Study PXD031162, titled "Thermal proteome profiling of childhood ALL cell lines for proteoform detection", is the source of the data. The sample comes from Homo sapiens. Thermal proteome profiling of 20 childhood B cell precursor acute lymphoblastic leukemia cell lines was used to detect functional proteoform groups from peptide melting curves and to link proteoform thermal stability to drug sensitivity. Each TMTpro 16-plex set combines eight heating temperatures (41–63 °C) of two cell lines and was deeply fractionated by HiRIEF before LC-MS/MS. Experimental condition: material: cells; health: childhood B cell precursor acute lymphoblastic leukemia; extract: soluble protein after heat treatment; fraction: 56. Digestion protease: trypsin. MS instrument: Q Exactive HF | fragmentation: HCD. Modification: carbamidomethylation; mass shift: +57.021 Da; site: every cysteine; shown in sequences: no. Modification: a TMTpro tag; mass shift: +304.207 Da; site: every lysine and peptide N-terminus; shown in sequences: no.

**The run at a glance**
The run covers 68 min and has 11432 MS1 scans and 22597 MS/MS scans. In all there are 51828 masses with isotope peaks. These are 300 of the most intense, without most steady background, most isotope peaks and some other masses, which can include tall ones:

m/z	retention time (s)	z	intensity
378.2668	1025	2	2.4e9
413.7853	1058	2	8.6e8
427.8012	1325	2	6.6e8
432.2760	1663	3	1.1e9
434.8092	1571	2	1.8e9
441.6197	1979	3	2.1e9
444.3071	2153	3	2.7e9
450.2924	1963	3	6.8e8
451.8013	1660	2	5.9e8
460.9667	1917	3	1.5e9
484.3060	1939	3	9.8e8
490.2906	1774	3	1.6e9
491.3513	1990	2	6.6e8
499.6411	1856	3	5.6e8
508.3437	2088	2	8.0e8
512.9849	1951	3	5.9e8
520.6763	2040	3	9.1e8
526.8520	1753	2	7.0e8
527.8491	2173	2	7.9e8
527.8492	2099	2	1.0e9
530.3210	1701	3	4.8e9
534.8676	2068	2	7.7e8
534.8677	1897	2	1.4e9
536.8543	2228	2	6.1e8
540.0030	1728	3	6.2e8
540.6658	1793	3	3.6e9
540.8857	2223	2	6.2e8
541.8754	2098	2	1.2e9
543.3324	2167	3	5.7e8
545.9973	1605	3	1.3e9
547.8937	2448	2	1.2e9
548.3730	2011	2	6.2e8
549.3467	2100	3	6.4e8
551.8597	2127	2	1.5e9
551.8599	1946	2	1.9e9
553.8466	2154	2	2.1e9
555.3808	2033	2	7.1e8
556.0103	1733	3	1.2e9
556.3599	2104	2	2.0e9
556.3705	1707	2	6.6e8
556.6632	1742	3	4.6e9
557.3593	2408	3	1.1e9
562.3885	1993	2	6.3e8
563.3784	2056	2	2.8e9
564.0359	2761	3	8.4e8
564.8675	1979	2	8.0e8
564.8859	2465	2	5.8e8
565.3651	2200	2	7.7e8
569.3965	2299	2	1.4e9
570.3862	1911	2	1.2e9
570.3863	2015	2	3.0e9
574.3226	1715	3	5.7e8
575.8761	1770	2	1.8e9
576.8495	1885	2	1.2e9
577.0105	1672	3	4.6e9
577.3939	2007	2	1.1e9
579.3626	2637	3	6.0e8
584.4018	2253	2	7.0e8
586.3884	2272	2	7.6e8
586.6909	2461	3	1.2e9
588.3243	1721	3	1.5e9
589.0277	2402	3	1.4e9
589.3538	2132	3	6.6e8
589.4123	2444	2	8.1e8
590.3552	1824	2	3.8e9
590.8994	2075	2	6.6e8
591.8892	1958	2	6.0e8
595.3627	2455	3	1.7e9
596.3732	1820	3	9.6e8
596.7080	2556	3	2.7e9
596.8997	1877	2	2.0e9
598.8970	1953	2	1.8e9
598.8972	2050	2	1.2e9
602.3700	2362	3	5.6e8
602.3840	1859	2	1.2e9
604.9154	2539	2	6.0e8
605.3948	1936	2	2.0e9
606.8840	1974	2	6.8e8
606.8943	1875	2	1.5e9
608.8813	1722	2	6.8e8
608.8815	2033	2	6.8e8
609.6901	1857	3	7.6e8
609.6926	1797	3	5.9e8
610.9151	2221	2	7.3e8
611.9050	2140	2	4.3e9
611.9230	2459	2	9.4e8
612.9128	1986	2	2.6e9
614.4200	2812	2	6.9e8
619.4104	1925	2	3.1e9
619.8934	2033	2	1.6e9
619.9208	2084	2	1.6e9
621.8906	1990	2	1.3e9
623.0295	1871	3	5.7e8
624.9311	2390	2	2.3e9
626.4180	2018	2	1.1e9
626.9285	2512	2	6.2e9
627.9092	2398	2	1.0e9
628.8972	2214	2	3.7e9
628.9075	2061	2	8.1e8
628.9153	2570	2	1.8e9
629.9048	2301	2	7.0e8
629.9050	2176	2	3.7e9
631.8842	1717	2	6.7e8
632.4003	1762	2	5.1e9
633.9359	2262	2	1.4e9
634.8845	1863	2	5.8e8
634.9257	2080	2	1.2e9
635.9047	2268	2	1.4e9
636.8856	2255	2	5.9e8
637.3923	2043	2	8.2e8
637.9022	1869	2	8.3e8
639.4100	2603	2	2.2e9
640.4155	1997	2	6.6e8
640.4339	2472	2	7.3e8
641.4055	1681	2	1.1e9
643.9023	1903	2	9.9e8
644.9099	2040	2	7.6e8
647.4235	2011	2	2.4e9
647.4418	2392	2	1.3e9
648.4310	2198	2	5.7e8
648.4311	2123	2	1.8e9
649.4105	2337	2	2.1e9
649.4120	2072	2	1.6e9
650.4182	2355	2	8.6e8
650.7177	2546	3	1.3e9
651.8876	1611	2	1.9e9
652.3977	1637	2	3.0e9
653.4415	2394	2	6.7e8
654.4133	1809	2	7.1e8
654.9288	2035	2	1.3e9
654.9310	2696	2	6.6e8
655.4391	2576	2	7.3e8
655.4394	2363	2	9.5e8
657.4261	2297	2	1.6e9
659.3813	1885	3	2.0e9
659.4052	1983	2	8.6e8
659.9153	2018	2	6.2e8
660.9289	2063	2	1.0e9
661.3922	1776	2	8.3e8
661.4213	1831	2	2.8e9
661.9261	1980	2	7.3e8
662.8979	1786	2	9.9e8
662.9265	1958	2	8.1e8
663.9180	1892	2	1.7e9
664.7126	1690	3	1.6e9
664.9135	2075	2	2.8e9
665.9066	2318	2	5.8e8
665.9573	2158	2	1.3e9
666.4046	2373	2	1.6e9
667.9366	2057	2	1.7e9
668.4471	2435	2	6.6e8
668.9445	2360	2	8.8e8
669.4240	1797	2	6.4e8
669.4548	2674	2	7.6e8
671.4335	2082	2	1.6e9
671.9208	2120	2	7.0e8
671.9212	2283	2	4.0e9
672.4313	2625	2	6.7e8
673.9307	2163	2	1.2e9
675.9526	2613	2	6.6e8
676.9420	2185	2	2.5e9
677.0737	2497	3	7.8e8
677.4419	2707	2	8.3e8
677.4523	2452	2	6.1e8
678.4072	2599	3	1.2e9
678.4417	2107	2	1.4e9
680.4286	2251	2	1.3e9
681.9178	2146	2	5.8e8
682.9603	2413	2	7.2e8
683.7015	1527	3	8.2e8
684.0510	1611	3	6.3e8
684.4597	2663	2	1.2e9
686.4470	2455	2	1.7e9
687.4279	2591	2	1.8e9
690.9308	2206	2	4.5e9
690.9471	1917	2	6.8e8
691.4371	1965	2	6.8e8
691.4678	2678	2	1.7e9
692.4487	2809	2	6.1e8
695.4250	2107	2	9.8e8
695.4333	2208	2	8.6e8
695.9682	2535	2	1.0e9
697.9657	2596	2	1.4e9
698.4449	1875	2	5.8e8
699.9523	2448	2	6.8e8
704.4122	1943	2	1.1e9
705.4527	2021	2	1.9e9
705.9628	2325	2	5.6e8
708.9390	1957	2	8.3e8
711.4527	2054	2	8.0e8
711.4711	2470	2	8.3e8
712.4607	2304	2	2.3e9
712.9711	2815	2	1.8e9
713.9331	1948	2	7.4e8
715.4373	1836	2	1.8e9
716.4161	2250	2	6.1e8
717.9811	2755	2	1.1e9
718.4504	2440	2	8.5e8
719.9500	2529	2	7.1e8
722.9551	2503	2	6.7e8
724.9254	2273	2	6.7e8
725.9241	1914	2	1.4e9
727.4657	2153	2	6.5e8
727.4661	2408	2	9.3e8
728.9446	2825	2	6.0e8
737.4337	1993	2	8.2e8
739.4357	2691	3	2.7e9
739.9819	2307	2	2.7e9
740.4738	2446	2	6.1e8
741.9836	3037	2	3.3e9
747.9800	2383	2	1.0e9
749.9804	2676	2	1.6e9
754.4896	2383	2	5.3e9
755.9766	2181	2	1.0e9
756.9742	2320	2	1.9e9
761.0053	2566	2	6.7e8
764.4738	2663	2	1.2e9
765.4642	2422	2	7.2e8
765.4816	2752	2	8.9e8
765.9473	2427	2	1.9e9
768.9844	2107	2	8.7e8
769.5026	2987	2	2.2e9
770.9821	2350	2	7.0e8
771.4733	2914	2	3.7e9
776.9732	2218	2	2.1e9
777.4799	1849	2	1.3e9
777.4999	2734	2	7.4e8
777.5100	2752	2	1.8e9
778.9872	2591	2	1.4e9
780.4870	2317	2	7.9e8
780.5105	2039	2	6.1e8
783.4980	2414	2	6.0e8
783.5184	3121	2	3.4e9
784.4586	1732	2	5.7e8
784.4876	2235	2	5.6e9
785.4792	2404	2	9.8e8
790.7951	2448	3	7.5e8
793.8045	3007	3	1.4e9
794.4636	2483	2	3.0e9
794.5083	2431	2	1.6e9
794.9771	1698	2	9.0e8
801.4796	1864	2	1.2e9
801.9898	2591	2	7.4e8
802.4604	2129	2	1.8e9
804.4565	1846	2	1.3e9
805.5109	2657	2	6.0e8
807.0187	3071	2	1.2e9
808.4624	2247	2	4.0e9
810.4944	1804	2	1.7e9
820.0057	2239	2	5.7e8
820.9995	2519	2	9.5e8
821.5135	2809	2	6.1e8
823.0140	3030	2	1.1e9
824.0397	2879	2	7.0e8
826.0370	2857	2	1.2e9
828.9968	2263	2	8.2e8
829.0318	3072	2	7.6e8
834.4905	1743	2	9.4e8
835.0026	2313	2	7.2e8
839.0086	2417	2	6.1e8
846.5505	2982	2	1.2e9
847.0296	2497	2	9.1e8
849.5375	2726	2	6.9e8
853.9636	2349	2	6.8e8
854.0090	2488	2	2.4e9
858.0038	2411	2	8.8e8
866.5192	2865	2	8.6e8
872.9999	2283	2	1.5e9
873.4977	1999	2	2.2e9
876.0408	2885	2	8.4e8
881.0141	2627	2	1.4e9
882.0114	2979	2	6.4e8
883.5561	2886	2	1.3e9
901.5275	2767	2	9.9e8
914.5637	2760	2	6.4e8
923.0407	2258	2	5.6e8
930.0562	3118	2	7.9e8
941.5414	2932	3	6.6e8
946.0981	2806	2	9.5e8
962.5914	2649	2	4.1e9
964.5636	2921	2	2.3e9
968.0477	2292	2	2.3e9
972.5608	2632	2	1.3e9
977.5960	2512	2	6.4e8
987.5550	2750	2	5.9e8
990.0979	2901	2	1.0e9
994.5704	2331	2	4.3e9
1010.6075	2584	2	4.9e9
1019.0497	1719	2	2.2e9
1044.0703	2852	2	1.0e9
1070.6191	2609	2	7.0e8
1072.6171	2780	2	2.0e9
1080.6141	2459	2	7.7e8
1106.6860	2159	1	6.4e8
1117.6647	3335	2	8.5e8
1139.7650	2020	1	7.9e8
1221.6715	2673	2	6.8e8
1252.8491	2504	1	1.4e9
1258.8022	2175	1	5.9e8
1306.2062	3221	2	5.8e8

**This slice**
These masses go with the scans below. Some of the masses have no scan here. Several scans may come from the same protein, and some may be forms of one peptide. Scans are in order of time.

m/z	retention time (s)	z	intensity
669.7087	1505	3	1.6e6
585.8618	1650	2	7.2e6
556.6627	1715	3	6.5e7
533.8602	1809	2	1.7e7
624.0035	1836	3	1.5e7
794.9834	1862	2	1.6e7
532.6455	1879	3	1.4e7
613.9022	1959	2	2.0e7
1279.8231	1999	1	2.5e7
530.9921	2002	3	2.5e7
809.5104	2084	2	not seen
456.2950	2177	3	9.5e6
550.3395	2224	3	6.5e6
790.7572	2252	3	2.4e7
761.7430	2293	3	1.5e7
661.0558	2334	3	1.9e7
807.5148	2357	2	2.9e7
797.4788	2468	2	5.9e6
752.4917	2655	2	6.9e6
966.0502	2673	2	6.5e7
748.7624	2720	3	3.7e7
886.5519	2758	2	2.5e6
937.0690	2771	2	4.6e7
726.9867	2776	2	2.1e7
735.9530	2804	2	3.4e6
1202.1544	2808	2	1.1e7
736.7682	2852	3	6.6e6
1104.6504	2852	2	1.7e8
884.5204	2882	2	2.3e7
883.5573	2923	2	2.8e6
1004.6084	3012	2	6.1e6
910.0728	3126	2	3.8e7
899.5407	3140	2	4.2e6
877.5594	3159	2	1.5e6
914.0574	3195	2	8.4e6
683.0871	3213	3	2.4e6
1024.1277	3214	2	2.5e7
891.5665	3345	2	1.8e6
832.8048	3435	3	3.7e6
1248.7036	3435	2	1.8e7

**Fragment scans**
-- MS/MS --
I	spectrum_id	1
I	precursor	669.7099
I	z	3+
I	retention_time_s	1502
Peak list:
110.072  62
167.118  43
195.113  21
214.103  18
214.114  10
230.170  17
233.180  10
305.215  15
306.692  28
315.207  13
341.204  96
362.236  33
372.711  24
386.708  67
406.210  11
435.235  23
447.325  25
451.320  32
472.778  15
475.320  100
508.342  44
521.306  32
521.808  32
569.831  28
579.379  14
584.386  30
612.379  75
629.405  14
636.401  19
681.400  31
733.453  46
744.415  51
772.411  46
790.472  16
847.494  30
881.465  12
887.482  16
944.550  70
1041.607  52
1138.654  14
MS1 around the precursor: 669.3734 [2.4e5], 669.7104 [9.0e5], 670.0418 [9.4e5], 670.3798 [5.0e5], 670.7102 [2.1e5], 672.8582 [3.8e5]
Rank 1: GLHCPPPPGGPGAGK [secure, 99%]
Source protein: Retinoic acid receptor RXR-beta (RXRB, P28702)
Matched peaks:
y1: 451.320
y2: 508.342
y3: 579.379
y4: 636.401
y5: 733.453
y6: 790.472
y7: 847.494
y8: 944.550
y8(2+): 472.778
y9: 1041.607
y9(2+): 521.306
y10: 1138.654
y10(2+): 569.831
b1: 362.236
b2: 475.320
b3: 612.379
b3(2+): 306.692
b4: 772.411
b4(2+): 386.708
b5(2+): 435.235
a2: 447.325
a3: 584.386
a4: 744.415
int. PP-CO: 167.118
int. PP: 195.113
int. PPPGG: 406.210
H immonium: 110.072
intact tag: 305.215
y9(2+) iso1: 521.808

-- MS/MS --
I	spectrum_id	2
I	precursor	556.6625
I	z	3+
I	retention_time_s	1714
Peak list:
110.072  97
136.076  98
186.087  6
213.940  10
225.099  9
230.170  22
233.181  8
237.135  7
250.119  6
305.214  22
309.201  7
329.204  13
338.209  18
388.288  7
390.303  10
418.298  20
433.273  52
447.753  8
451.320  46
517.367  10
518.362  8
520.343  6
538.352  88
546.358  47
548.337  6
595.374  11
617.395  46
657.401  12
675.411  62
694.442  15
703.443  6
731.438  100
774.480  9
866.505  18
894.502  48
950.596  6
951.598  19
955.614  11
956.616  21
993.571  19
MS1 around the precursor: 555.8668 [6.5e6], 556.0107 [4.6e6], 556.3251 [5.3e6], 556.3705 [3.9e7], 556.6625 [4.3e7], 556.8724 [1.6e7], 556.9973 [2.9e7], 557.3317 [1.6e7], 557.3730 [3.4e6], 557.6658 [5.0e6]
Rank 1: QLANYVHSK [secure, 99%]
Source protein: Alpha-galactosidase A (GLA, P06280)
Matched peaks:
y1: 451.320
y2: 538.352
y3: 675.411
y3(2+): 338.209
y4: 774.480
b1: 433.273
b2: 546.358
b3: 617.395
b4: 731.438
b5: 894.502
b6: 993.571
y2-H2O: 520.343
y3-H2O: 657.401
y3-H2O(2+): 329.204
a2: 518.362
a4: 703.443
a5: 866.505
int. AN: 186.087
int. HS: 225.099
int. VH: 237.135
H immonium: 110.072
Y immonium: 136.076
intact tag: 305.214

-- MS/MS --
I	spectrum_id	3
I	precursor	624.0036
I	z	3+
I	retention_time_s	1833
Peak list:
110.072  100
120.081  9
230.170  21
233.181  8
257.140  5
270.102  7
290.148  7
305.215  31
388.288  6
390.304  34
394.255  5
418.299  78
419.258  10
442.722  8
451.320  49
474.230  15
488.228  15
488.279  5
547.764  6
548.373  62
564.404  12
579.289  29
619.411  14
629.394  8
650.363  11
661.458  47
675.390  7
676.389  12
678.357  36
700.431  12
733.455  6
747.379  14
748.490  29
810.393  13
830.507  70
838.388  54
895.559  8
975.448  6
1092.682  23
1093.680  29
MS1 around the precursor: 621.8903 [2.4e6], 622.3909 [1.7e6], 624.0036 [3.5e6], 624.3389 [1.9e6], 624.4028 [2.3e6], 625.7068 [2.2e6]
Rank 1: NCVCHFSPLK [secure, 99%]
Source protein: Proliferation-associated protein 2G4 (PA2G4, Q9UQ80)
Matched peaks:
y1: 451.320
y2: 564.404
y3: 661.458
y4: 748.490
y5: 895.559
b1: 419.258
b2: 579.289
b3: 678.357
b4: 838.388
b5: 975.448
b5(2+): 488.228
a3: 650.363
a4: 810.393
H immonium: 110.072
F immonium: 120.081
intact tag: 305.215

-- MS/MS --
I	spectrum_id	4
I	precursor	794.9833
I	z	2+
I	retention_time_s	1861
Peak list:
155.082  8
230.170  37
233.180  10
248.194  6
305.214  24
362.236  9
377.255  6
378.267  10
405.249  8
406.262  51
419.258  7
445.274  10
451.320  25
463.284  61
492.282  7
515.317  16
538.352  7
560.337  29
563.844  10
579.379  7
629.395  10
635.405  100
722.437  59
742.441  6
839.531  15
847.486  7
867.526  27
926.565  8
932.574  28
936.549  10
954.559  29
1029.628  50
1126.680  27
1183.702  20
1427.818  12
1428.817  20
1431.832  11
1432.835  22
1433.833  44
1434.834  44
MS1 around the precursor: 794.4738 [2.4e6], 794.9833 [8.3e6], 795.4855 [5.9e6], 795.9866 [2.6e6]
Rank 1: TGPPPISPSK [secure, 99%]
Source protein: Transcription cofactor vestigial-like protein 4 (VGLL4, Q14135)
Matched peaks:
y1: 451.320
y2: 538.352
y3: 635.405
y4: 722.437
y6: 932.574
y7: 1029.628
y7(2+): 515.317
y8: 1126.680
y8(2+): 563.844
y9: 1183.702
b1: 406.262
b2: 463.284
b3: 560.337
b6: 867.526
b7: 954.559
b2-H2O: 445.274
b7-H2O: 936.549
a1: 378.267
a6: 839.531
a7: 926.565
int. GP: 155.082
int. PPPI: 405.249
int. PPPIS: 492.282
intact tag: 305.214

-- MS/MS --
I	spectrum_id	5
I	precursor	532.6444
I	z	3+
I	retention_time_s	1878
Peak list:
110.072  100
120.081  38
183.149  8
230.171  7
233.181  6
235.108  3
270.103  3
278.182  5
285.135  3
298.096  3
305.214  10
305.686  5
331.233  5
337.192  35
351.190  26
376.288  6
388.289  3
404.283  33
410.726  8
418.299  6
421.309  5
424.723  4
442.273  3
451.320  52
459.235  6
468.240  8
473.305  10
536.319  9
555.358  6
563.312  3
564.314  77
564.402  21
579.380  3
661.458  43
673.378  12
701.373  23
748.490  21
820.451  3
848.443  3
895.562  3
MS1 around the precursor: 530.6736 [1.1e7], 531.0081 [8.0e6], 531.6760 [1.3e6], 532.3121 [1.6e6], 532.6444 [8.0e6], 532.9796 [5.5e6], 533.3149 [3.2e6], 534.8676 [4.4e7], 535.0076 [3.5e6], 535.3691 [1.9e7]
Compared with scan 3, the neutral mass is about 274.08 Da lighter. Shared peaks include that scan's y1, y2, y3, y4 and y5. Moved by the same mass, divided by the ion's charge: that scan's b3 to 404.283 (b1 here), b4 to 564.314 (b2 here), b5 to 701.373 (b3 here), b5(2+) to 351.190 (b3(2+) here).
Rank 1: VCHFSPLK [secure, 99%]
Source protein: Proliferation-associated protein 2G4 (PA2G4, Q9UQ80)
Matched peaks:
y1: 451.320
y2: 564.402
y3: 661.458
y3(2+): 331.233
y4: 748.490
y5: 895.562
b1: 404.283
b2: 564.314
b3: 701.373
b3(2+): 351.190
b4: 848.443
b4(2+): 424.723
b5(2+): 468.240
b5-H2O(2+): 459.235
a1: 376.288
a2: 536.319
a3: 673.378
a4: 820.451
int. FS: 235.108
int. CH-CO: 270.103
int. HF: 285.135
int. CH: 298.096
H immonium: 110.072
F immonium: 120.081
intact tag: 305.214

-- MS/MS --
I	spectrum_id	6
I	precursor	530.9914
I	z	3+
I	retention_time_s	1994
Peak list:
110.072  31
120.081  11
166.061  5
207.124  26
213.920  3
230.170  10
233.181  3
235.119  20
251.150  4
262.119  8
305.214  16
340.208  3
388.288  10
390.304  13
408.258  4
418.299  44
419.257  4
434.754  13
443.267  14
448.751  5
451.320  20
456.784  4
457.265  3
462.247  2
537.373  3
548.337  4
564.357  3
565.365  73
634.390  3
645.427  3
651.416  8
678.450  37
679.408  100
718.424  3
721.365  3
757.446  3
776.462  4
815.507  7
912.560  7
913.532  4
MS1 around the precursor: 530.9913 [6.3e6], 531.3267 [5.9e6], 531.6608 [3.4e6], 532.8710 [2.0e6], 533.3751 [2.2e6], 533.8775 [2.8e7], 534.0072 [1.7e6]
Rank 1: IFNPHLNK [secure, 99%]
Source protein: Transcription cofactor vestigial-like protein 4 (VGLL4, Q14135)
Matched peaks:
y1: 451.320
y3: 678.450
y4: 815.507
y4(2+): 408.258
y5: 912.560
y5(2+): 456.784
b1: 418.299
b2: 565.365
b3: 679.408
b4: 776.462
b5: 913.532
b5(2+): 457.265
y2-NH3: 548.337
b5-NH3(2+): 448.751
a1: 390.304
a2: 537.373
a3: 651.416
int. PH-CO: 207.124
int. PH: 235.119
int. HL: 251.150
int. FN: 262.119
int. NPHL: 462.247
H immonium: 110.072
F immonium: 120.081
intact tag: 305.214

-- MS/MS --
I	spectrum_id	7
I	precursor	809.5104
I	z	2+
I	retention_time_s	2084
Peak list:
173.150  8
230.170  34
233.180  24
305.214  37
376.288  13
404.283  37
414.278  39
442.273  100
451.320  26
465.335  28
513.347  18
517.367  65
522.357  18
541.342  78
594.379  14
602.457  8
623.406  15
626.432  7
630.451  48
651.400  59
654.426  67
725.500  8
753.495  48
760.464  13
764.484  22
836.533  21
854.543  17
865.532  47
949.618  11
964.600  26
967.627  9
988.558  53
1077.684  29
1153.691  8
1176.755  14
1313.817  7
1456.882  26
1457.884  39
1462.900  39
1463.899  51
Rank 1: VLIPMHTAK [probable, 90%]
Source protein: Serine/threonine-protein phosphatase 2A 56 kDa regulatory subunit alpha isoform (PPP2R5A, Q15172)
Matched peaks:
y1: 451.320
y2: 522.357
y3: 623.406
y4: 760.464
y6: 988.558
b1: 404.283
b2: 517.367
b3: 630.451
a1: 376.288
a3: 602.457
intact tag: 305.214

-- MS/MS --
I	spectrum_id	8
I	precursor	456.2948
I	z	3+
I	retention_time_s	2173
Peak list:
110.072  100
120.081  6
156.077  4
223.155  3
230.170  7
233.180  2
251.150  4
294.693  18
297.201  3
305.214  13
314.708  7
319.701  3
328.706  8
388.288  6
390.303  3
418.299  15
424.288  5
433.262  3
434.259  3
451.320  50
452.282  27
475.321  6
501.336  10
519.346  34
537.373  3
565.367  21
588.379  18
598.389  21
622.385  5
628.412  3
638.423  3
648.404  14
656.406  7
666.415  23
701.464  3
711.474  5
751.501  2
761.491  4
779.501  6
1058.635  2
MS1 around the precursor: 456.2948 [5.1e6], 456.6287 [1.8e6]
Rank 1: no reliable match

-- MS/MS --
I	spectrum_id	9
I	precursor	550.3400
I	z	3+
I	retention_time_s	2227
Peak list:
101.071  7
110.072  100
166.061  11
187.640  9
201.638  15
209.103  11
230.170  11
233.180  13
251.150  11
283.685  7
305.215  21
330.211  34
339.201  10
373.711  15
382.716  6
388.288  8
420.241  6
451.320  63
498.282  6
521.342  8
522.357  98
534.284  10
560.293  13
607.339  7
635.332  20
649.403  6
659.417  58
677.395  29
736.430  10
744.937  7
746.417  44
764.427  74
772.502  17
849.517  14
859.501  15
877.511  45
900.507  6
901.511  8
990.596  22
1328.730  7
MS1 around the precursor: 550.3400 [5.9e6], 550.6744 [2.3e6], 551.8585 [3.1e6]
Rank 1: PFQSIIHAK [secure, 99%]
Source protein: Mitogen-activated protein kinase 14 (MAPK14, Q16539)
Matched peaks:
y1: 451.320
y2: 522.357
y3: 659.417
y3(2+): 330.211
y4: 772.502
b3: 677.395
b4: 764.427
b5: 877.511
b6: 990.596
b4-H2O: 746.417
b5-H2O: 859.501
a2: 521.342
a3: 649.403
a4: 736.430
a5: 849.517
int. HA: 209.103
int. IH: 251.150
Q immonium: 101.071
H immonium: 110.072
intact tag: 305.215

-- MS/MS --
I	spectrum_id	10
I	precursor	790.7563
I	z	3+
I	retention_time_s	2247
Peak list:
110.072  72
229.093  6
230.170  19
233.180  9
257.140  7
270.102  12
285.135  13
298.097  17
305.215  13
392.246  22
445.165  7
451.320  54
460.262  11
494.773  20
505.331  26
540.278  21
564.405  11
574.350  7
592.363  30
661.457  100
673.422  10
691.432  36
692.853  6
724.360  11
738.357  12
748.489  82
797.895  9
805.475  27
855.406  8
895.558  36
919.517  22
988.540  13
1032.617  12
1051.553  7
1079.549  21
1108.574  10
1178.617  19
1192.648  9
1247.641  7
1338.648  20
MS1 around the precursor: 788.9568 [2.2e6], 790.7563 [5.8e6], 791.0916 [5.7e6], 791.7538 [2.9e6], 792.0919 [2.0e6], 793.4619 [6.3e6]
Relative to scan 3, the neutral mass is about 500.26 Da heavier. Shared peaks include that scan's y1, y2, y3, y4 and y5. Shifted by that mass, divided by the ion's charge: scan 3's b1 to 919.517 (b6 here), b2 to 1079.549 (b7 here), b3 to 1178.617 (b8 here), b4 to 1338.648 (b9 here), b5(2+) to 738.357 (b10(2+) here).
Rank 1: SISVNNCVCHFSPLK [secure, 99%]
Source protein: Proliferation-associated protein 2G4 (PA2G4, Q9UQ80)
Matched peaks:
y1: 451.320
y2: 564.405
y3: 661.457
y4: 748.489
y5: 895.558
y6: 1032.617
y7: 1192.648
b1: 392.246
b2: 505.331
b3: 592.363
b4: 691.432
b5: 805.475
b6: 919.517
b7: 1079.549
b8: 1178.617
b9: 1338.648
b10(2+): 738.357
b12(2+): 855.406
b3-H2O: 574.350
b4-H2O: 673.422
a7: 1051.553
int. NN: 229.093
int. HF-CO: 257.140
int. CH-CO: 270.102
int. HF: 285.135
int. CH: 298.097
int. CHF: 445.165
H immonium: 110.072
intact tag: 305.215

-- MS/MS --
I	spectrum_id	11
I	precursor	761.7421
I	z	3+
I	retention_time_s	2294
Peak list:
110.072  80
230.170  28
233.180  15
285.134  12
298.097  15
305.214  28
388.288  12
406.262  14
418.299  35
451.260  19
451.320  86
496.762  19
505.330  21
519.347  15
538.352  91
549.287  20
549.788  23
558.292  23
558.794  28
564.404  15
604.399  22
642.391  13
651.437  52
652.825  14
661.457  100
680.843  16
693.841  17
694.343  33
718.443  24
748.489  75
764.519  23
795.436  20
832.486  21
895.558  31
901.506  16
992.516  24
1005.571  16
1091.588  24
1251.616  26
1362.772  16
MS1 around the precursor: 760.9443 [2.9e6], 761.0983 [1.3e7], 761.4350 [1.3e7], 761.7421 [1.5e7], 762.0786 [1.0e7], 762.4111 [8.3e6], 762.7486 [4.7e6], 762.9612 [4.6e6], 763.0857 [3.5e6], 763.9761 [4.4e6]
Compared with scan 10, this peptide measures about 87.04 Da lighter. The peaks in common include scan 10's y1, y2, y3, y4 and y5. Shifted by that mass: that scan's b2 to 418.299 (b1 here), b3 to 505.330 (b2 here), b4 to 604.399 (b3 here), b5 to 718.443 (b4 here), b6 to 832.486 (b5 here).
Rank 1: ISVNNCVCHFSPLK [probable, 90%]
Source protein: Proliferation-associated protein 2G4 (PA2G4, Q9UQ80)
Matched peaks:
y1: 451.320
y2: 564.404
y3: 661.457
y4: 748.489
y5: 895.558
b1: 418.299
b2: 505.330
b3: 604.399
b4: 718.443
b5: 832.486
b6: 992.516
b7: 1091.588
b8: 1251.616
int. HF: 285.134
int. CH: 298.097
H immonium: 110.072
intact tag: 305.214

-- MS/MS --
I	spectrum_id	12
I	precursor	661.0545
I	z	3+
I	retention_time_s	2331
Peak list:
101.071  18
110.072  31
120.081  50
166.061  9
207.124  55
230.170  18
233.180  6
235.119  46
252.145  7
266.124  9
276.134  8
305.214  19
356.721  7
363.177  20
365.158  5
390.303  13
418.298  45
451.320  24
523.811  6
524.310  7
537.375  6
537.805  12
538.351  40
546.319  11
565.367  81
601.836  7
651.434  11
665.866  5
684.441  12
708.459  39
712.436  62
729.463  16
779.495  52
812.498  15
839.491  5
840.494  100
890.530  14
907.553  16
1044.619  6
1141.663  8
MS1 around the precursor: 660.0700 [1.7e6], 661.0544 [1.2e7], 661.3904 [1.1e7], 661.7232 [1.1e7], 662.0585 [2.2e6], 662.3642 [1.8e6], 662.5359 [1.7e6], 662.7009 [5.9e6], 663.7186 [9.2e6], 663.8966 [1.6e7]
Rank 1: LFFQPHQAGLSK [secure, 99%]
Source protein: Ubiquitin-like modifier-activating enzyme 5 (UBA5, Q9GZZ9)
Matched peaks:
y1: 451.320
y2: 538.351
y3: 651.434
y4: 708.459
y5: 779.495
y6: 907.553
y7: 1044.619
y8: 1141.663
b1: 418.298
b2: 565.367
b3: 712.436
b4: 840.494
b6(2+): 537.805
b7(2+): 601.836
b9(2+): 665.866
y6-NH3: 890.530
a1: 390.303
a2: 537.375
a3: 684.441
a4: 812.498
int. PH-CO: 207.124
int. PH: 235.119
int. HQ: 266.124
int. FQ: 276.134
int. QPH: 363.177
Q immonium: 101.071
H immonium: 110.072
F immonium: 120.081
intact tag: 305.214

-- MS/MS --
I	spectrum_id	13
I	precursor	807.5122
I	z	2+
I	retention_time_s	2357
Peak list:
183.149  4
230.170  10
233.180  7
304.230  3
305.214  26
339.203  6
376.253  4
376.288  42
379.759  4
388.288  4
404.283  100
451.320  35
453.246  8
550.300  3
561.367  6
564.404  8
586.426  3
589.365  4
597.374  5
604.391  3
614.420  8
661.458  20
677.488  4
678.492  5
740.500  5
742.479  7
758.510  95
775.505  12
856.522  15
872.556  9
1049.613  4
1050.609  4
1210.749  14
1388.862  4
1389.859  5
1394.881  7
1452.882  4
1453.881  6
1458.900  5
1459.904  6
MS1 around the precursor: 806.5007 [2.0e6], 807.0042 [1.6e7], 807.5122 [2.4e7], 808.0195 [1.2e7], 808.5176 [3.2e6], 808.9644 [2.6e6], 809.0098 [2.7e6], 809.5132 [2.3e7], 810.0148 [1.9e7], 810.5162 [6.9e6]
Rank 1: VPLQNPPIK [secure, 99%]
Source protein: Dedicator of cytokinesis protein 8 (DOCK8, Q8NF50)
Matched peaks:
y1: 451.320
y2: 564.404
y3: 661.458
y4: 758.510
y4(2+): 379.759
y5: 872.556
y8: 1210.749
b1: 404.283
b3: 614.420
b4: 742.479
b5: 856.522
y4-H2O: 740.500
a1: 376.288
a3: 586.426
int. PLQ: 339.203
int. PLQN: 453.246
int. PLQNP: 550.300
intact tag: 305.214

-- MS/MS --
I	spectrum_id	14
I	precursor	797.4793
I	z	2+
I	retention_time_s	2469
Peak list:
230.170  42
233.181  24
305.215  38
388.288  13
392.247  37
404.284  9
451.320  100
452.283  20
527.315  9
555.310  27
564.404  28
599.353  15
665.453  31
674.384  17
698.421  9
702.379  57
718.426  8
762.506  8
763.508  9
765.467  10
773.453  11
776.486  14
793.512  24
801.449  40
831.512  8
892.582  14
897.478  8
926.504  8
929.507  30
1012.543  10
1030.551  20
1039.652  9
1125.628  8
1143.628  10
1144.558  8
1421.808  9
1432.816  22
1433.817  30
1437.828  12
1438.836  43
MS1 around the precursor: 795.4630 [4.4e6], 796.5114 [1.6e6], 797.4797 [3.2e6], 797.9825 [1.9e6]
Rank 1: SYFVQTLK [secure, 99%]
Source protein: Intraflagellar transport protein 25 homolog (IFT25, Q9Y547)
Matched peaks:
y1: 451.320
y2: 564.404
y3: 665.453
y4: 793.512
y5: 892.582
y6: 1039.652
b1: 392.247
b2: 555.310
b3: 702.379
b4: 801.449
b5: 929.507
b6: 1030.551
b7: 1143.628
y4-NH3: 776.486
b6-H2O: 1012.543
b7-H2O: 1125.628
a2: 527.315
a3: 674.384
a4: 773.453
intact tag: 305.215

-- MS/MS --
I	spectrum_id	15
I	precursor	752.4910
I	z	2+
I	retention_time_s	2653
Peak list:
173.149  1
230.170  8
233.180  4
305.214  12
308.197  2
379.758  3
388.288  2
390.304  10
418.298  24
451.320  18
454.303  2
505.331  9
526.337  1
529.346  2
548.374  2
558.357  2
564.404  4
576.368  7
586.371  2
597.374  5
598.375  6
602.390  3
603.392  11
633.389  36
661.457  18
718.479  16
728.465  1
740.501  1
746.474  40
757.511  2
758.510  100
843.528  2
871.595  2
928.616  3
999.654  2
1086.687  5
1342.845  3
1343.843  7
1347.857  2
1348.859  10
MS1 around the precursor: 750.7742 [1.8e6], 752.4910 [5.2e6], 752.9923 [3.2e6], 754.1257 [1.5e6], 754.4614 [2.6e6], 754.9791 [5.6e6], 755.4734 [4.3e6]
Rank 1: ISAGLPPLK [secure, 99%]
Source protein: ATP-dependent RNA helicase DHX15 (DHX15, O43143)
Matched peaks:
y1: 451.320
y2: 564.404
y3: 661.457
y4: 758.510
y4(2+): 379.758
y5: 871.595
y6: 928.616
y7: 999.654
y8: 1086.687
b1: 418.298
b2: 505.331
b3: 576.368
b4: 633.389
b5: 746.474
b6: 843.528
y4-H2O: 740.501
b3-H2O: 558.357
b5-H2O: 728.465
a1: 390.304
a3: 548.374
a5: 718.479
int. LPP: 308.197
intact tag: 305.214

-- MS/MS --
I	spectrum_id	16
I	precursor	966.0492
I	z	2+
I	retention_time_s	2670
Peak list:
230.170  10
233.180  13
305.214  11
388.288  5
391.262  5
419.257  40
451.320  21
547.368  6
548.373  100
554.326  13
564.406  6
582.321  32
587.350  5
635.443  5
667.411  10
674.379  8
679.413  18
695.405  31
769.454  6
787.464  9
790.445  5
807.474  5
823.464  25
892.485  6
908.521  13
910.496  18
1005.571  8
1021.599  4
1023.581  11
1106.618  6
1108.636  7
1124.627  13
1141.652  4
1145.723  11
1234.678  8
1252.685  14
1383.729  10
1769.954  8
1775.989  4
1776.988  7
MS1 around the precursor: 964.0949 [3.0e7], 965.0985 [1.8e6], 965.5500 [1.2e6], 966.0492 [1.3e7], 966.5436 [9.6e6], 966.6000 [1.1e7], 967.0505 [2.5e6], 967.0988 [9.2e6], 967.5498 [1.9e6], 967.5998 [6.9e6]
Rank 1: NYIQSLTQMPK [secure, 99%]
Source protein: Mitogen-activated protein kinase 14 (MAPK14, Q16539)
Matched peaks:
y1: 451.320
y2: 548.373
y3: 679.413
y4: 807.474
y5: 908.521
y6: 1021.599
y7: 1108.636
b1: 419.257
b2: 582.321
b3: 695.405
b4: 823.464
b5: 910.496
b6: 1023.581
b7: 1124.627
b8: 1252.685
b9: 1383.729
y4-NH3: 790.445
b5-H2O: 892.485
b6-H2O: 1005.571
b7-H2O: 1106.618
b8-H2O: 1234.678
a1: 391.262
a2: 554.326
a3: 667.411
intact tag: 305.214

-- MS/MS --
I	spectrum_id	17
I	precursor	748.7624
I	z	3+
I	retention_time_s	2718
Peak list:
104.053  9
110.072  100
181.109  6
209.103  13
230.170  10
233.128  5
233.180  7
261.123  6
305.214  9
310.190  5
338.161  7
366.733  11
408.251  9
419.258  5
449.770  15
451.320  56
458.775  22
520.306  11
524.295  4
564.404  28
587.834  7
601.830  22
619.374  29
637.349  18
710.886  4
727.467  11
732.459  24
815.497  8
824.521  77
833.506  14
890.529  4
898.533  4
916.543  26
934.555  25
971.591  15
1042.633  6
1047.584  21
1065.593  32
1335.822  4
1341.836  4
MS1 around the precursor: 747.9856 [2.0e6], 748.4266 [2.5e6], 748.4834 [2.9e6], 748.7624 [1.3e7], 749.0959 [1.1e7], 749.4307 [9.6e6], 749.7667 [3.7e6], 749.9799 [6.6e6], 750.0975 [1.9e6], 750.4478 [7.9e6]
Rank 1: NTVLTTMHAFPYIK [secure, 99%]
Source protein: Dedicator of cytokinesis protein 8 (DOCK8, Q8NF50)
Matched peaks:
y1: 451.320
y2: 564.404
y3: 727.467
y4: 824.521
y5: 971.591
y6: 1042.633
b1: 419.258
b2: 520.306
b3: 619.374
b4: 732.459
b5: 833.506
b6: 934.555
b7: 1065.593
b8(2+): 601.830
b9(2+): 637.349
b10(2+): 710.886
b5-H2O: 815.497
b6-H2O: 916.543
b7-H2O: 1047.584
int. HA-CO: 181.109
int. HA: 209.103
int. PY-CO: 233.128
int. PY: 261.123
M immonium: 104.053
H immonium: 110.072
intact tag: 305.214

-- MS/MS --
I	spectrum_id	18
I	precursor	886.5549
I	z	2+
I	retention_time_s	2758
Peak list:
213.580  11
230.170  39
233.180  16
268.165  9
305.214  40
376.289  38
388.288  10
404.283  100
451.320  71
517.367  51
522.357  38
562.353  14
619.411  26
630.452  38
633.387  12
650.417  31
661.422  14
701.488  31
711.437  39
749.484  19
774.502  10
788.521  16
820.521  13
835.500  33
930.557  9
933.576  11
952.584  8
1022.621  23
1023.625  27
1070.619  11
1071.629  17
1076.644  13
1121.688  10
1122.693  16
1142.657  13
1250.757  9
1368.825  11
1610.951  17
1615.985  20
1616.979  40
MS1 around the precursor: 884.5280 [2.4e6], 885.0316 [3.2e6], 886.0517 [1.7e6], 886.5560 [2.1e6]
Rank 1: SGIVLSSLPYK [favoured, 80%]
Source protein: Dedicator of cytokinesis protein 8 (DOCK8, Q8NF50), if the peptide is right
Matched peaks:
y1: 451.320
y3: 711.437
b3: 562.353
b4: 661.422
b5: 774.502
b7-H2O: 930.557
intact tag: 305.214

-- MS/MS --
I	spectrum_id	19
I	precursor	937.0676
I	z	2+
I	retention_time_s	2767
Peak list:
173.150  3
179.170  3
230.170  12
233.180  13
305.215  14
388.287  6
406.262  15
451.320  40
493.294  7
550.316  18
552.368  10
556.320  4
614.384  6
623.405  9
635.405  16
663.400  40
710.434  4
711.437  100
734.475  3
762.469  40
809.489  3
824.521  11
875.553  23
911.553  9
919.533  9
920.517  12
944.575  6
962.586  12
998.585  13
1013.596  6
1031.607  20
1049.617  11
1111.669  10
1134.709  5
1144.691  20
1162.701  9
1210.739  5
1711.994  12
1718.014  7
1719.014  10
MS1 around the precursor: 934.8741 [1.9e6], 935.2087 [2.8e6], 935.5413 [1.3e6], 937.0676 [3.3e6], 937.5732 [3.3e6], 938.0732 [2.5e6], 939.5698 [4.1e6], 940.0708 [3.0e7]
Rank 1: TSGIVLSSLPYK [secure, 99%]
Source protein: Dedicator of cytokinesis protein 8 (DOCK8, Q8NF50)
Matched peaks:
y1: 451.320
y2: 614.384
y3: 711.437
y4: 824.521
y5: 911.553
y6: 998.585
y7: 1111.669
y8: 1210.739
b1: 406.262
b2: 493.294
b3: 550.316
b4: 663.400
b5: 762.469
b6: 875.553
b7: 962.586
b8: 1049.617
b9: 1162.701
b7-H2O: 944.575
b8-H2O: 1031.607
b9-H2O: 1144.691
a4: 635.405
a5: 734.475
a9: 1134.709
intact tag: 305.215

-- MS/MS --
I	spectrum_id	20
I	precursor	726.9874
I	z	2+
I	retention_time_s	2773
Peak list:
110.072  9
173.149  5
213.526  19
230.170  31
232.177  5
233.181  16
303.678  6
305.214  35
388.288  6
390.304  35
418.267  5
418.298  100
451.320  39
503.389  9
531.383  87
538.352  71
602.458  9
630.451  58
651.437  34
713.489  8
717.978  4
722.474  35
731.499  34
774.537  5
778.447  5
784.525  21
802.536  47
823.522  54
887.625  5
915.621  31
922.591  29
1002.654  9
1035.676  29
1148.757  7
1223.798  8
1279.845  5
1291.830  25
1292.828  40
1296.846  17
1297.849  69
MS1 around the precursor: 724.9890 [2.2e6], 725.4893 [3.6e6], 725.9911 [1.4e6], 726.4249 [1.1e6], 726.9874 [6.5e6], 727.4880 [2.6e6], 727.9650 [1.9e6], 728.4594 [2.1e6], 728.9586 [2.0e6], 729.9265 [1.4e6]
Rank 1: LLVTAISK [secure, 99%]
Source protein: ATP-dependent RNA helicase DHX15 (DHX15, O43143)
Matched peaks:
y1: 451.320
y2: 538.352
y3: 651.437
y4: 722.474
y5: 823.522
y6: 922.591
y7: 1035.676
b1: 418.298
b2: 531.383
b3: 630.451
b4: 731.499
b5: 802.536
b6: 915.621
b7: 1002.654
b4-H2O: 713.489
b5-H2O: 784.525
a1: 390.304
a2: 503.389
a3: 602.458
a5: 774.537
a6: 887.625
prec-H2O(2+): 717.978
intact tag: 305.214

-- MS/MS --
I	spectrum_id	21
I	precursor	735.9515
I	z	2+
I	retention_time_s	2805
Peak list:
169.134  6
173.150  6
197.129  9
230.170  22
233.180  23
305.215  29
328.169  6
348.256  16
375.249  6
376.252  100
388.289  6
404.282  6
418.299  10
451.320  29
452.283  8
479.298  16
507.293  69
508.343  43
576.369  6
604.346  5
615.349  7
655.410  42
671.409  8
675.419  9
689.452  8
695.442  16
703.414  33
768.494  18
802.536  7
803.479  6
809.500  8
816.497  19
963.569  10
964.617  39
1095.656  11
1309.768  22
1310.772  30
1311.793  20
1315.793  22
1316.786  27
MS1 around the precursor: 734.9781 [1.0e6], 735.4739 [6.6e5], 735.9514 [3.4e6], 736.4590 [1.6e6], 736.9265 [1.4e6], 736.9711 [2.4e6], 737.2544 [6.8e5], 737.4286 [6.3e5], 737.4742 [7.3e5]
Rank 1: AMPVIFGK [secure, 99%]
Source protein: Dedicator of cytokinesis protein 8 (DOCK8, Q8NF50) (or a close relative)
Matched peaks:
y1: 451.320
y2: 508.343
y3: 655.410
y4: 768.494
y6: 964.617
y7: 1095.656
b1: 376.252
b2: 507.293
b3: 604.346
b4: 703.414
b5: 816.497
b6: 963.569
a1: 348.256
a2: 479.298
a4: 675.419
int. PV-CO: 169.134
int. PV: 197.129
int. MPV: 328.169
intact tag: 305.215

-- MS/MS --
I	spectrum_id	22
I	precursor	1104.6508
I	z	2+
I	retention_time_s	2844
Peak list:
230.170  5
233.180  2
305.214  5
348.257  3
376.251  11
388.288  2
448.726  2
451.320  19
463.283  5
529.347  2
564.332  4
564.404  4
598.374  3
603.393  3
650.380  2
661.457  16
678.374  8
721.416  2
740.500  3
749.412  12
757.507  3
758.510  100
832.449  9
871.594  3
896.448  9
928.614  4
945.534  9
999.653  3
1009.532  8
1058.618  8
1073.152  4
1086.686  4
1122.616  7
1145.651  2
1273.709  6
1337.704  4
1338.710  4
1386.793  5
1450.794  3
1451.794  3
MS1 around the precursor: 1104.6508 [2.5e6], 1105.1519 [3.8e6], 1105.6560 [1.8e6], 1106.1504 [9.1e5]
Against scan 15, the neutral mass is about 704.32 Da heavier. Recurring here: that scan's y1, y2, y3, y4, y5, y6, y7 and y8. Shifted by that mass: that scan's b1 to 1122.616 (b8 here), b4 to 1337.704 (b11 here), b5 to 1450.794 (b12 here).
Rank 1: ASTNAM[+15.9949]LISAGLPPLK [secure, 99%]
Source protein: ATP-dependent RNA helicase DHX15 (DHX15, O43143)
Matched peaks:
y1: 451.320
y2: 564.404
y3: 661.457
y4: 758.510
y5: 871.594
y6: 928.614
y7: 999.653
y8: 1086.686
b1: 376.251
b2: 463.283
b3: 564.332
b4: 678.374
b5: 749.412
b6: 896.448
b7: 1009.532
b8: 1122.616
b11: 1337.704
b12: 1450.794
y4-H2O: 740.500
b6-CH4SO: 832.449
b7-CH4SO: 945.534
b8-CH4SO: 1058.618
b9-CH4SO: 1145.651
b11-CH4SO: 1273.709
b12-CH4SO: 1386.793
a1: 348.257
a4: 650.380
a5: 721.416
intact tag: 305.214
b11 iso1: 1338.710
b12 iso1: 1451.794

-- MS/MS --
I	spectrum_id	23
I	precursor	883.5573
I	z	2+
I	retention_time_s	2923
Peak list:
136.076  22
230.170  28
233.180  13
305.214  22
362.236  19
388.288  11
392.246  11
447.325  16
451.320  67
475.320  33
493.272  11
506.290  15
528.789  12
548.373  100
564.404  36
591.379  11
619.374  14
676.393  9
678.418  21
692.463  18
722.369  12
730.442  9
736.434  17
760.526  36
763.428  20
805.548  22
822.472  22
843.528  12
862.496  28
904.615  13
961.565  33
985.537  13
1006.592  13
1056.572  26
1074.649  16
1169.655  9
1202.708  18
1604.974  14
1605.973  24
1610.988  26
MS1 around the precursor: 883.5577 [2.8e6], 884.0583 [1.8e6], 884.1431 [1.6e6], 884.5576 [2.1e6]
Rank 1: SNLGSVVLQLK [secure, 99%]
Source protein: ATP-dependent RNA helicase DHX15 (DHX15, O43143)
Matched peaks:
y1: 451.320
y2: 564.404
y3: 692.463
y4: 805.548
y5: 904.615
b1: 392.246
b2: 506.290
b3: 619.374
b4: 676.393
b5: 763.428
b6: 862.496
b7: 961.565
b8: 1074.649
b9: 1202.708
a3: 591.379
intact tag: 305.214

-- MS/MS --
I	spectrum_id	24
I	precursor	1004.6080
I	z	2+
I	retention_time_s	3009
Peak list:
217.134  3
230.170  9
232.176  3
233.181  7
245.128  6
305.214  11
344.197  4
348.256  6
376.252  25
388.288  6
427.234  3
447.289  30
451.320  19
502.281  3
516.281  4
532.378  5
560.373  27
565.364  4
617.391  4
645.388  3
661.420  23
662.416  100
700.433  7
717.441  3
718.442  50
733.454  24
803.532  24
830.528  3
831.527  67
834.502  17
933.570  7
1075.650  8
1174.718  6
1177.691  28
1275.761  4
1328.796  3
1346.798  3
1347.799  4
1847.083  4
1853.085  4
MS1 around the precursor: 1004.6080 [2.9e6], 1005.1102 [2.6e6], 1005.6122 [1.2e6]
Rank 1: AALTGLPFVTAPNK [secure, 99%]
Source protein: Fumarate hydratase, mitochondrial (FH, P07954)
Matched peaks:
y1: 451.320
y2: 565.364
y3: 662.416
y4: 733.454
y5: 834.502
y6: 933.570
y8: 1177.691
y10: 1347.799
b1: 376.252
b2: 447.289
b3: 560.373
b4: 661.420
b5: 718.442
b6: 831.527
b8: 1075.650
b9: 1174.718
b10: 1275.761
b11: 1346.798
y3-NH3: 645.388
b5-H2O: 700.433
b11-H2O: 1328.796
a1: 348.256
a3: 532.378
a6: 803.532
int. PF-CO: 217.134
int. PF: 245.128
int. PFV: 344.197
int. PFVTA: 516.281
intact tag: 305.214

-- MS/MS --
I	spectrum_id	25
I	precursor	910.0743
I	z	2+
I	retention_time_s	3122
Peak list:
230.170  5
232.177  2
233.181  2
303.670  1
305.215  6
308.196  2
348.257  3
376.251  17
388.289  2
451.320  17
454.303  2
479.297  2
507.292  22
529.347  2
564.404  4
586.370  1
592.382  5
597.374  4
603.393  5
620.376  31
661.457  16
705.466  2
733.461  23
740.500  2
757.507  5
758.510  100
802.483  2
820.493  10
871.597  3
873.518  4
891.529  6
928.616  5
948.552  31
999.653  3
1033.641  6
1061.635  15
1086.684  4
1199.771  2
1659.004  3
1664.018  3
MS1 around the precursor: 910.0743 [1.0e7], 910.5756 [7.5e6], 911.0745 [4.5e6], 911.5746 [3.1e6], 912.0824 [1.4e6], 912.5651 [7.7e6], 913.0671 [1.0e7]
Compared with scan 15, the neutral mass is about 315.17 Da heavier. The peaks in common include scan 15's y1, y2, y3, y4, y5, y6, y7 and y8. Moved by the same mass: scan 15's b1 to 733.461 (b4 here), b2 to 820.493 (b5 here), b3 to 891.529 (b6 here), b4 to 948.552 (b7 here), b5 to 1061.635 (b8 here).
Rank 1: AMLISAGLPPLK [secure, 99%]
Source protein: ATP-dependent RNA helicase DHX15 (DHX15, O43143)
Matched peaks:
y1: 451.320
y2: 564.404
y3: 661.457
y4: 758.510
y5: 871.597
y6: 928.616
y7: 999.653
y8: 1086.684
y9: 1199.771
b1: 376.251
b2: 507.292
b3: 620.376
b4: 733.461
b5: 820.493
b6: 891.529
b7: 948.552
b8: 1061.635
y4-H2O: 740.500
b5-H2O: 802.483
b6-H2O: 873.518
a1: 348.257
a2: 479.297
a3: 592.382
a4: 705.466
a8: 1033.641
int. LPP: 308.196
intact tag: 305.215

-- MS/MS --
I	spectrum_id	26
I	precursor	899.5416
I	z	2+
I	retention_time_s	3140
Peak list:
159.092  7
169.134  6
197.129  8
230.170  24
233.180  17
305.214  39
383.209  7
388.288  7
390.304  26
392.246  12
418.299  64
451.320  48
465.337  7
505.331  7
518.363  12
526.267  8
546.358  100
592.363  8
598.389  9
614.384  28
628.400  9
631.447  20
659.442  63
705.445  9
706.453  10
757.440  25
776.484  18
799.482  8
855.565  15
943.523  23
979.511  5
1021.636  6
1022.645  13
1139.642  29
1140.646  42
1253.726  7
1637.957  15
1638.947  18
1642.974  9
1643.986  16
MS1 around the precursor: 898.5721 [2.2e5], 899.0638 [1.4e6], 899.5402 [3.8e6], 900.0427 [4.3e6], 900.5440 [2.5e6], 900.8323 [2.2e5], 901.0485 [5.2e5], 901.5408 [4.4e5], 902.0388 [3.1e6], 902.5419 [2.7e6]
Rank 1: LQLPVWE[+14.0157]YK [probable, 90%]
Source protein: ATP-dependent RNA helicase DHX15 (DHX15, O43143)
Matched peaks:
y1: 451.320
y2: 614.384
y3: 757.440
y4: 943.523
y6: 1139.642
b1: 418.299
b2: 546.358
b3: 659.442
b5: 855.565
a1: 390.304
a2: 518.363
a3: 631.447
int. PV-CO: 169.134
int. PV: 197.129
int. PVW: 383.209
int. PVWE[+14.0157]: 526.267
W immonium: 159.092
intact tag: 305.214

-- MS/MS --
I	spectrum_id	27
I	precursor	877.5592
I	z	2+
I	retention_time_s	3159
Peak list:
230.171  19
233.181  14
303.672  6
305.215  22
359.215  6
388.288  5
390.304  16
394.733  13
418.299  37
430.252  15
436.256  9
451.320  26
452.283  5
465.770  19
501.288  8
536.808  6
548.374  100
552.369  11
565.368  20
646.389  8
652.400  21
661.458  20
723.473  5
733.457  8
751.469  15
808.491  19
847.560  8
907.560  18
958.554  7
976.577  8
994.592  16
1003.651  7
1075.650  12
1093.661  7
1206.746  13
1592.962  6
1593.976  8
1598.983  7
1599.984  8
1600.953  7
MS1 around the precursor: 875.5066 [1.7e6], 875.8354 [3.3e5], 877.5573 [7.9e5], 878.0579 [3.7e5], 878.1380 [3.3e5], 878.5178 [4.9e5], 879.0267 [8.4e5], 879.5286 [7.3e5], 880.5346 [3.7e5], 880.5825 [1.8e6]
Rank 1: IFSVGVSVLPK [secure, 99%]
Source protein: Protein KHNYN (KHNYN, O15037)
Matched peaks:
y1: 451.320
y2: 548.374
y3: 661.458
y5: 847.560
y7: 1003.651
b1: 418.299
b2: 565.368
b3: 652.400
b4: 751.469
b5: 808.491
b6: 907.560
b7: 994.592
b8: 1093.661
b9: 1206.746
b4-H2O: 733.457
b7-H2O: 976.577
b8-H2O: 1075.650
a1: 390.304
a4: 723.473
intact tag: 305.215

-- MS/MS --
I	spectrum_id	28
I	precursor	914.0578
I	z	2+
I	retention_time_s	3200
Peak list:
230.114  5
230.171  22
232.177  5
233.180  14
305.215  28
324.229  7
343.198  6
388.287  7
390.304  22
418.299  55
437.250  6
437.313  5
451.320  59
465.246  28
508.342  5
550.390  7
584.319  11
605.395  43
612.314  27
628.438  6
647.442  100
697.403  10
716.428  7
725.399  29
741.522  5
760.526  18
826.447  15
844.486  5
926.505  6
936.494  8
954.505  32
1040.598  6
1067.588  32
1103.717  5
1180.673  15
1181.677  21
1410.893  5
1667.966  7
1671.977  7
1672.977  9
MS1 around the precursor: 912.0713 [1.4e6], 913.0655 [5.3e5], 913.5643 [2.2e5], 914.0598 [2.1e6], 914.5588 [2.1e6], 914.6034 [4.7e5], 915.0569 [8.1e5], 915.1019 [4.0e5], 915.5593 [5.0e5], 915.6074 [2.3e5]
Rank 1: CFITQLLPVK [secure, 99%]
Source protein: Alpha-galactosidase A (GLA, P06280)
Matched peaks:
y1: 451.320
y2: 550.390
y3: 647.442
y4: 760.526
y5(2+): 437.313
b1: 465.246
b2: 612.314
b3: 725.399
b4: 826.447
b5: 954.505
b6: 1067.588
b7: 1180.673
b5-H2O: 936.494
a1: 437.250
a2: 584.319
a3: 697.403
a5: 926.505
int. TQ: 230.114
int. LLP: 324.229
int. ITQ: 343.198
intact tag: 305.215
b7 iso1: 1181.677

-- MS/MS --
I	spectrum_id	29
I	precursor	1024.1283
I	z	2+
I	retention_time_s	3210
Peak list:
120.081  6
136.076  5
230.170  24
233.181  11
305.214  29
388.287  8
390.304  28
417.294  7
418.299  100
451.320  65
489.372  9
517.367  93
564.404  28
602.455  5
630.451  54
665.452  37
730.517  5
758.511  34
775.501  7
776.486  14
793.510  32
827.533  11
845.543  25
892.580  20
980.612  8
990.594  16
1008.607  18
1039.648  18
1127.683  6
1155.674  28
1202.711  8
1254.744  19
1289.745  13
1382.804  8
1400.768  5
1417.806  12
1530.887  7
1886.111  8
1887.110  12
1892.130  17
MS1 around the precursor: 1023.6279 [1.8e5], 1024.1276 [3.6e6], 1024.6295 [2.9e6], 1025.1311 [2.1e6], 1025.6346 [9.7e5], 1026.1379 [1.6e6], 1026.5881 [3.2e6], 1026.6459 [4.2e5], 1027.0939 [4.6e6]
Relative to scan 14, this peptide measures about 453.30 Da heavier. Recurring here: that scan's y1, y2, y3, y4, y5 and y6. Moved by the same mass: scan 14's b1 to 845.543 (b5 here), b2 to 1008.607 (b6 here), b3 to 1155.674 (b7 here), b4 to 1254.744 (b8 here), b5 to 1382.804 (b9 here).
Rank 1: LVIQSYFVQTLK [secure, 99%]
Source protein: Intraflagellar transport protein 25 homolog (IFT25, Q9Y547)
Matched peaks:
y1: 451.320
y2: 564.404
y3: 665.452
y4: 793.510
y5: 892.580
y6: 1039.648
y7: 1202.711
y8: 1289.745
y9: 1417.806
y10: 1530.887
b1: 418.299
b2: 517.367
b3: 630.451
b4: 758.511
b5: 845.543
b6: 1008.607
b7: 1155.674
b8: 1254.744
b9: 1382.804
y4-H2O: 775.501
y4-NH3: 776.486
y9-NH3: 1400.768
b5-H2O: 827.533
b6-H2O: 990.594
a1: 390.304
a2: 489.372
a3: 602.455
a4: 730.517
a6: 980.612
a7: 1127.683
F immonium: 120.081
Y immonium: 136.076
intact tag: 305.214

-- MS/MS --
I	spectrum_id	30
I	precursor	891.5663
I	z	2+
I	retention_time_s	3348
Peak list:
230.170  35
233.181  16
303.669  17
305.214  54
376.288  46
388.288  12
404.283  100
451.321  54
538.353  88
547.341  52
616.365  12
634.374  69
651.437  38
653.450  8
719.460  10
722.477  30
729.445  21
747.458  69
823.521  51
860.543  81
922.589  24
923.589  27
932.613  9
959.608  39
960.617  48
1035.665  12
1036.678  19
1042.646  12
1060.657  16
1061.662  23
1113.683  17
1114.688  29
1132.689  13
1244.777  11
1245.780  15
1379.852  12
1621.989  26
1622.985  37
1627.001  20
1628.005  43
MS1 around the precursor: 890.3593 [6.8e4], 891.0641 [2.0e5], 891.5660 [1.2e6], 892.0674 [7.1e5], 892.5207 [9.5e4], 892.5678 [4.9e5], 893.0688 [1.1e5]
Against scan 20, the neutral mass is about 329.16 Da heavier. Recurring here: that scan's y1, y2, y3, y4, y5, y6 and y7. Shifted by that mass: scan 20's b1 to 747.458 (b4 here), b2 to 860.543 (b5 here), b3 to 959.608 (b6 here), b4 to 1060.657 (b7 here), b6 to 1244.777 (b9 here).
Rank 1: VE[+14.0157]SLLVTAISK [probable, 90%]
Source protein: ATP-dependent RNA helicase DHX15 (DHX15, O43143)
Matched peaks:
y1: 451.321
y2: 538.353
y3: 651.437
y4: 722.477
y5: 823.521
y6: 922.589
y7: 1035.665
b1: 404.283
b2: 547.341
b3: 634.374
b4: 747.458
b5: 860.543
b6: 959.608
b7: 1060.657
b9: 1244.777
b3-H2O: 616.365
b4-H2O: 729.445
b7-H2O: 1042.646
b8-H2O: 1113.683
a1: 376.288
a4: 719.460
intact tag: 305.214
y6 iso1: 923.589
b9 iso1: 1245.780

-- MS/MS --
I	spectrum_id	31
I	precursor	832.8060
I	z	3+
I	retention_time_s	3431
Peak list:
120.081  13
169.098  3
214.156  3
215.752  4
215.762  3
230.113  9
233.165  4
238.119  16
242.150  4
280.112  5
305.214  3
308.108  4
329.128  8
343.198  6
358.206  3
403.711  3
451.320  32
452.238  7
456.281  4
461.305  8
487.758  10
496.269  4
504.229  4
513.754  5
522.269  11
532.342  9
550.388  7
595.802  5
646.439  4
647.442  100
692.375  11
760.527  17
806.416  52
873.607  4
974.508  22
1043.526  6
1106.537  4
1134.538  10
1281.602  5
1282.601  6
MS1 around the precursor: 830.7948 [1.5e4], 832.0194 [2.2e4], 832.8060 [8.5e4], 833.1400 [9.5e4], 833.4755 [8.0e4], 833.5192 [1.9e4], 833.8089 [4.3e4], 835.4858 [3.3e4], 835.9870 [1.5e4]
Against scan 28, this peptide measures about 669.30 Da heavier. The peaks in common include scan 28's y1, y2, y3 and y4. Moved by the same mass: that scan's b1 to 1134.538 (b8 here), b2 to 1281.602 (b9 here).
Rank 1: GVACNPACFITQLLPVK [secure, 99%]
Source protein: Alpha-galactosidase A (GLA, P06280)
Matched peaks:
y1: 451.320
y2: 550.388
y3: 647.442
y4: 760.527
y5: 873.607
b2: 461.305
b3: 532.342
b4: 692.375
b5: 806.416
b7: 974.508
b8: 1134.538
b9: 1281.602
a8: 1106.537
int. PA: 169.098
int. QL-CO: 214.156
int. TQ: 230.113
int. QL: 242.150
int. CF-CO: 280.112
int. CF: 308.108
int. PAC: 329.128
int. ITQ: 343.198
int. ITQL: 456.281
F immonium: 120.081
intact tag: 305.214
b9 iso1: 1282.601

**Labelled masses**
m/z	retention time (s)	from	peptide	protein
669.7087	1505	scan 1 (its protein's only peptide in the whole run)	GLHCPPPPGGPGAGK	RXRB (rests on one peptide)
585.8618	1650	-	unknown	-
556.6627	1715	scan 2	QLANYVHSK	GLA
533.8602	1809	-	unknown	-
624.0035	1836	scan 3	NCVCHFSPLK	PA2G4
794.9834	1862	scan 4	TGPPPISPSK	VGLL4
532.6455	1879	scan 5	VCHFSPLK	PA2G4
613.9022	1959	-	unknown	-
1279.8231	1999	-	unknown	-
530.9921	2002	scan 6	IFNPHLNK	VGLL4
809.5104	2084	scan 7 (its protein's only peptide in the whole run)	VLIPMHTAK	PPP2R5A (rests on one peptide)
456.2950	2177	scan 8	unknown	-
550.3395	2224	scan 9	PFQSIIHAK	MAPK14
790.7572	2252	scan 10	SISVNNCVCHFSPLK	PA2G4
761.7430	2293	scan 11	ISVNNCVCHFSPLK	PA2G4
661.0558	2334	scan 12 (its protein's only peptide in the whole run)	LFFQPHQAGLSK	UBA5 (rests on one peptide)
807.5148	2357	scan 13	VPLQNPPIK	DOCK8
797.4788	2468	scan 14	SYFVQTLK	IFT25
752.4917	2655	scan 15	ISAGLPPLK	DHX15
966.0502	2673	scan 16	NYIQSLTQMPK	MAPK14
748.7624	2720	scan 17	NTVLTTMHAFPYIK	DOCK8
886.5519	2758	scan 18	SGIVLSSLPYK (uncertain)	DOCK8, if the peptide is right
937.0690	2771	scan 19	TSGIVLSSLPYK	DOCK8
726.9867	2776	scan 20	LLVTAISK	DHX15
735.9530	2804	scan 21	AMPVIFGK	DOCK8 (or a close relative)
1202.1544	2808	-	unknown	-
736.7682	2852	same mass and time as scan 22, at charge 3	ASTNAM[+15.9949]LISAGLPPLK	DHX15
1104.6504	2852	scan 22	ASTNAM[+15.9949]LISAGLPPLK	DHX15
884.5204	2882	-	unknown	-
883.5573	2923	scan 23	SNLGSVVLQLK	DHX15
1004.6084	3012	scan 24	AALTGLPFVTAPNK	FH
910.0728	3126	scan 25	AMLISAGLPPLK	DHX15
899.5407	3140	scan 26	LQLPVWE[+14.0157]YK	DHX15
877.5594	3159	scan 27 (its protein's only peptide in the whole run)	IFSVGVSVLPK	KHNYN (rests on one peptide)
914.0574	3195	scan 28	CFITQLLPVK	GLA
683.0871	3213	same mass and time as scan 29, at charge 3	LVIQSYFVQTLK	IFT25
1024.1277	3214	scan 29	LVIQSYFVQTLK	IFT25
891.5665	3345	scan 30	VE[+14.0157]SLLVTAISK	DHX15
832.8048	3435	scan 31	GVACNPACFITQLLPVK	GLA
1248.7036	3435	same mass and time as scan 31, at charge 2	GVACNPACFITQLLPVK	GLA

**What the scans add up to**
- Scans 2, 28 and 31: 3 peptides of Alpha-galactosidase A (GLA, P06280). These scans cover residues 119-127 and 375-391 of its 429 residues.
- Scans 3, 5, 10 and 11: 4 peptides of Proliferation-associated protein 2G4 (PA2G4, Q9UQ80). These scans cover residues 79-93 of its 394 residues.
- Scans 4 and 6: 2 peptides of Transcription cofactor vestigial-like protein 4 (VGLL4, Q14135). These scans cover residues 46-55 and 80-87 of its 290 residues.
- Scans 9 and 16: 2 peptides of Mitogen-activated protein kinase 14 (MAPK14, Q16539). These scans cover residues 58-66 and 257-267 of its 360 residues.
- Scans 13, 17, 19 and 21: 4 peptides of Dedicator of cytokinesis protein 8 (DOCK8, Q8NF50). These scans cover residues 597-604, 705-713, 1272-1283 and 1916-1929 of its 2099 residues. 1 of the peptides could also come from a close relative. Scan 18 may belong here too.
- Scans 14 and 29: 2 peptides of Intraflagellar transport protein 25 homolog (IFT25, Q9Y547). These scans cover residues 62-73 of its 144 residues.
- Scans 15, 20, 22, 23, 25, 26 and 30: 7 peptides of ATP-dependent RNA helicase DHX15 (DHX15, O43143). These scans cover residues 63-78, 135-143, 453-463 and 505-515 of its 795 residues.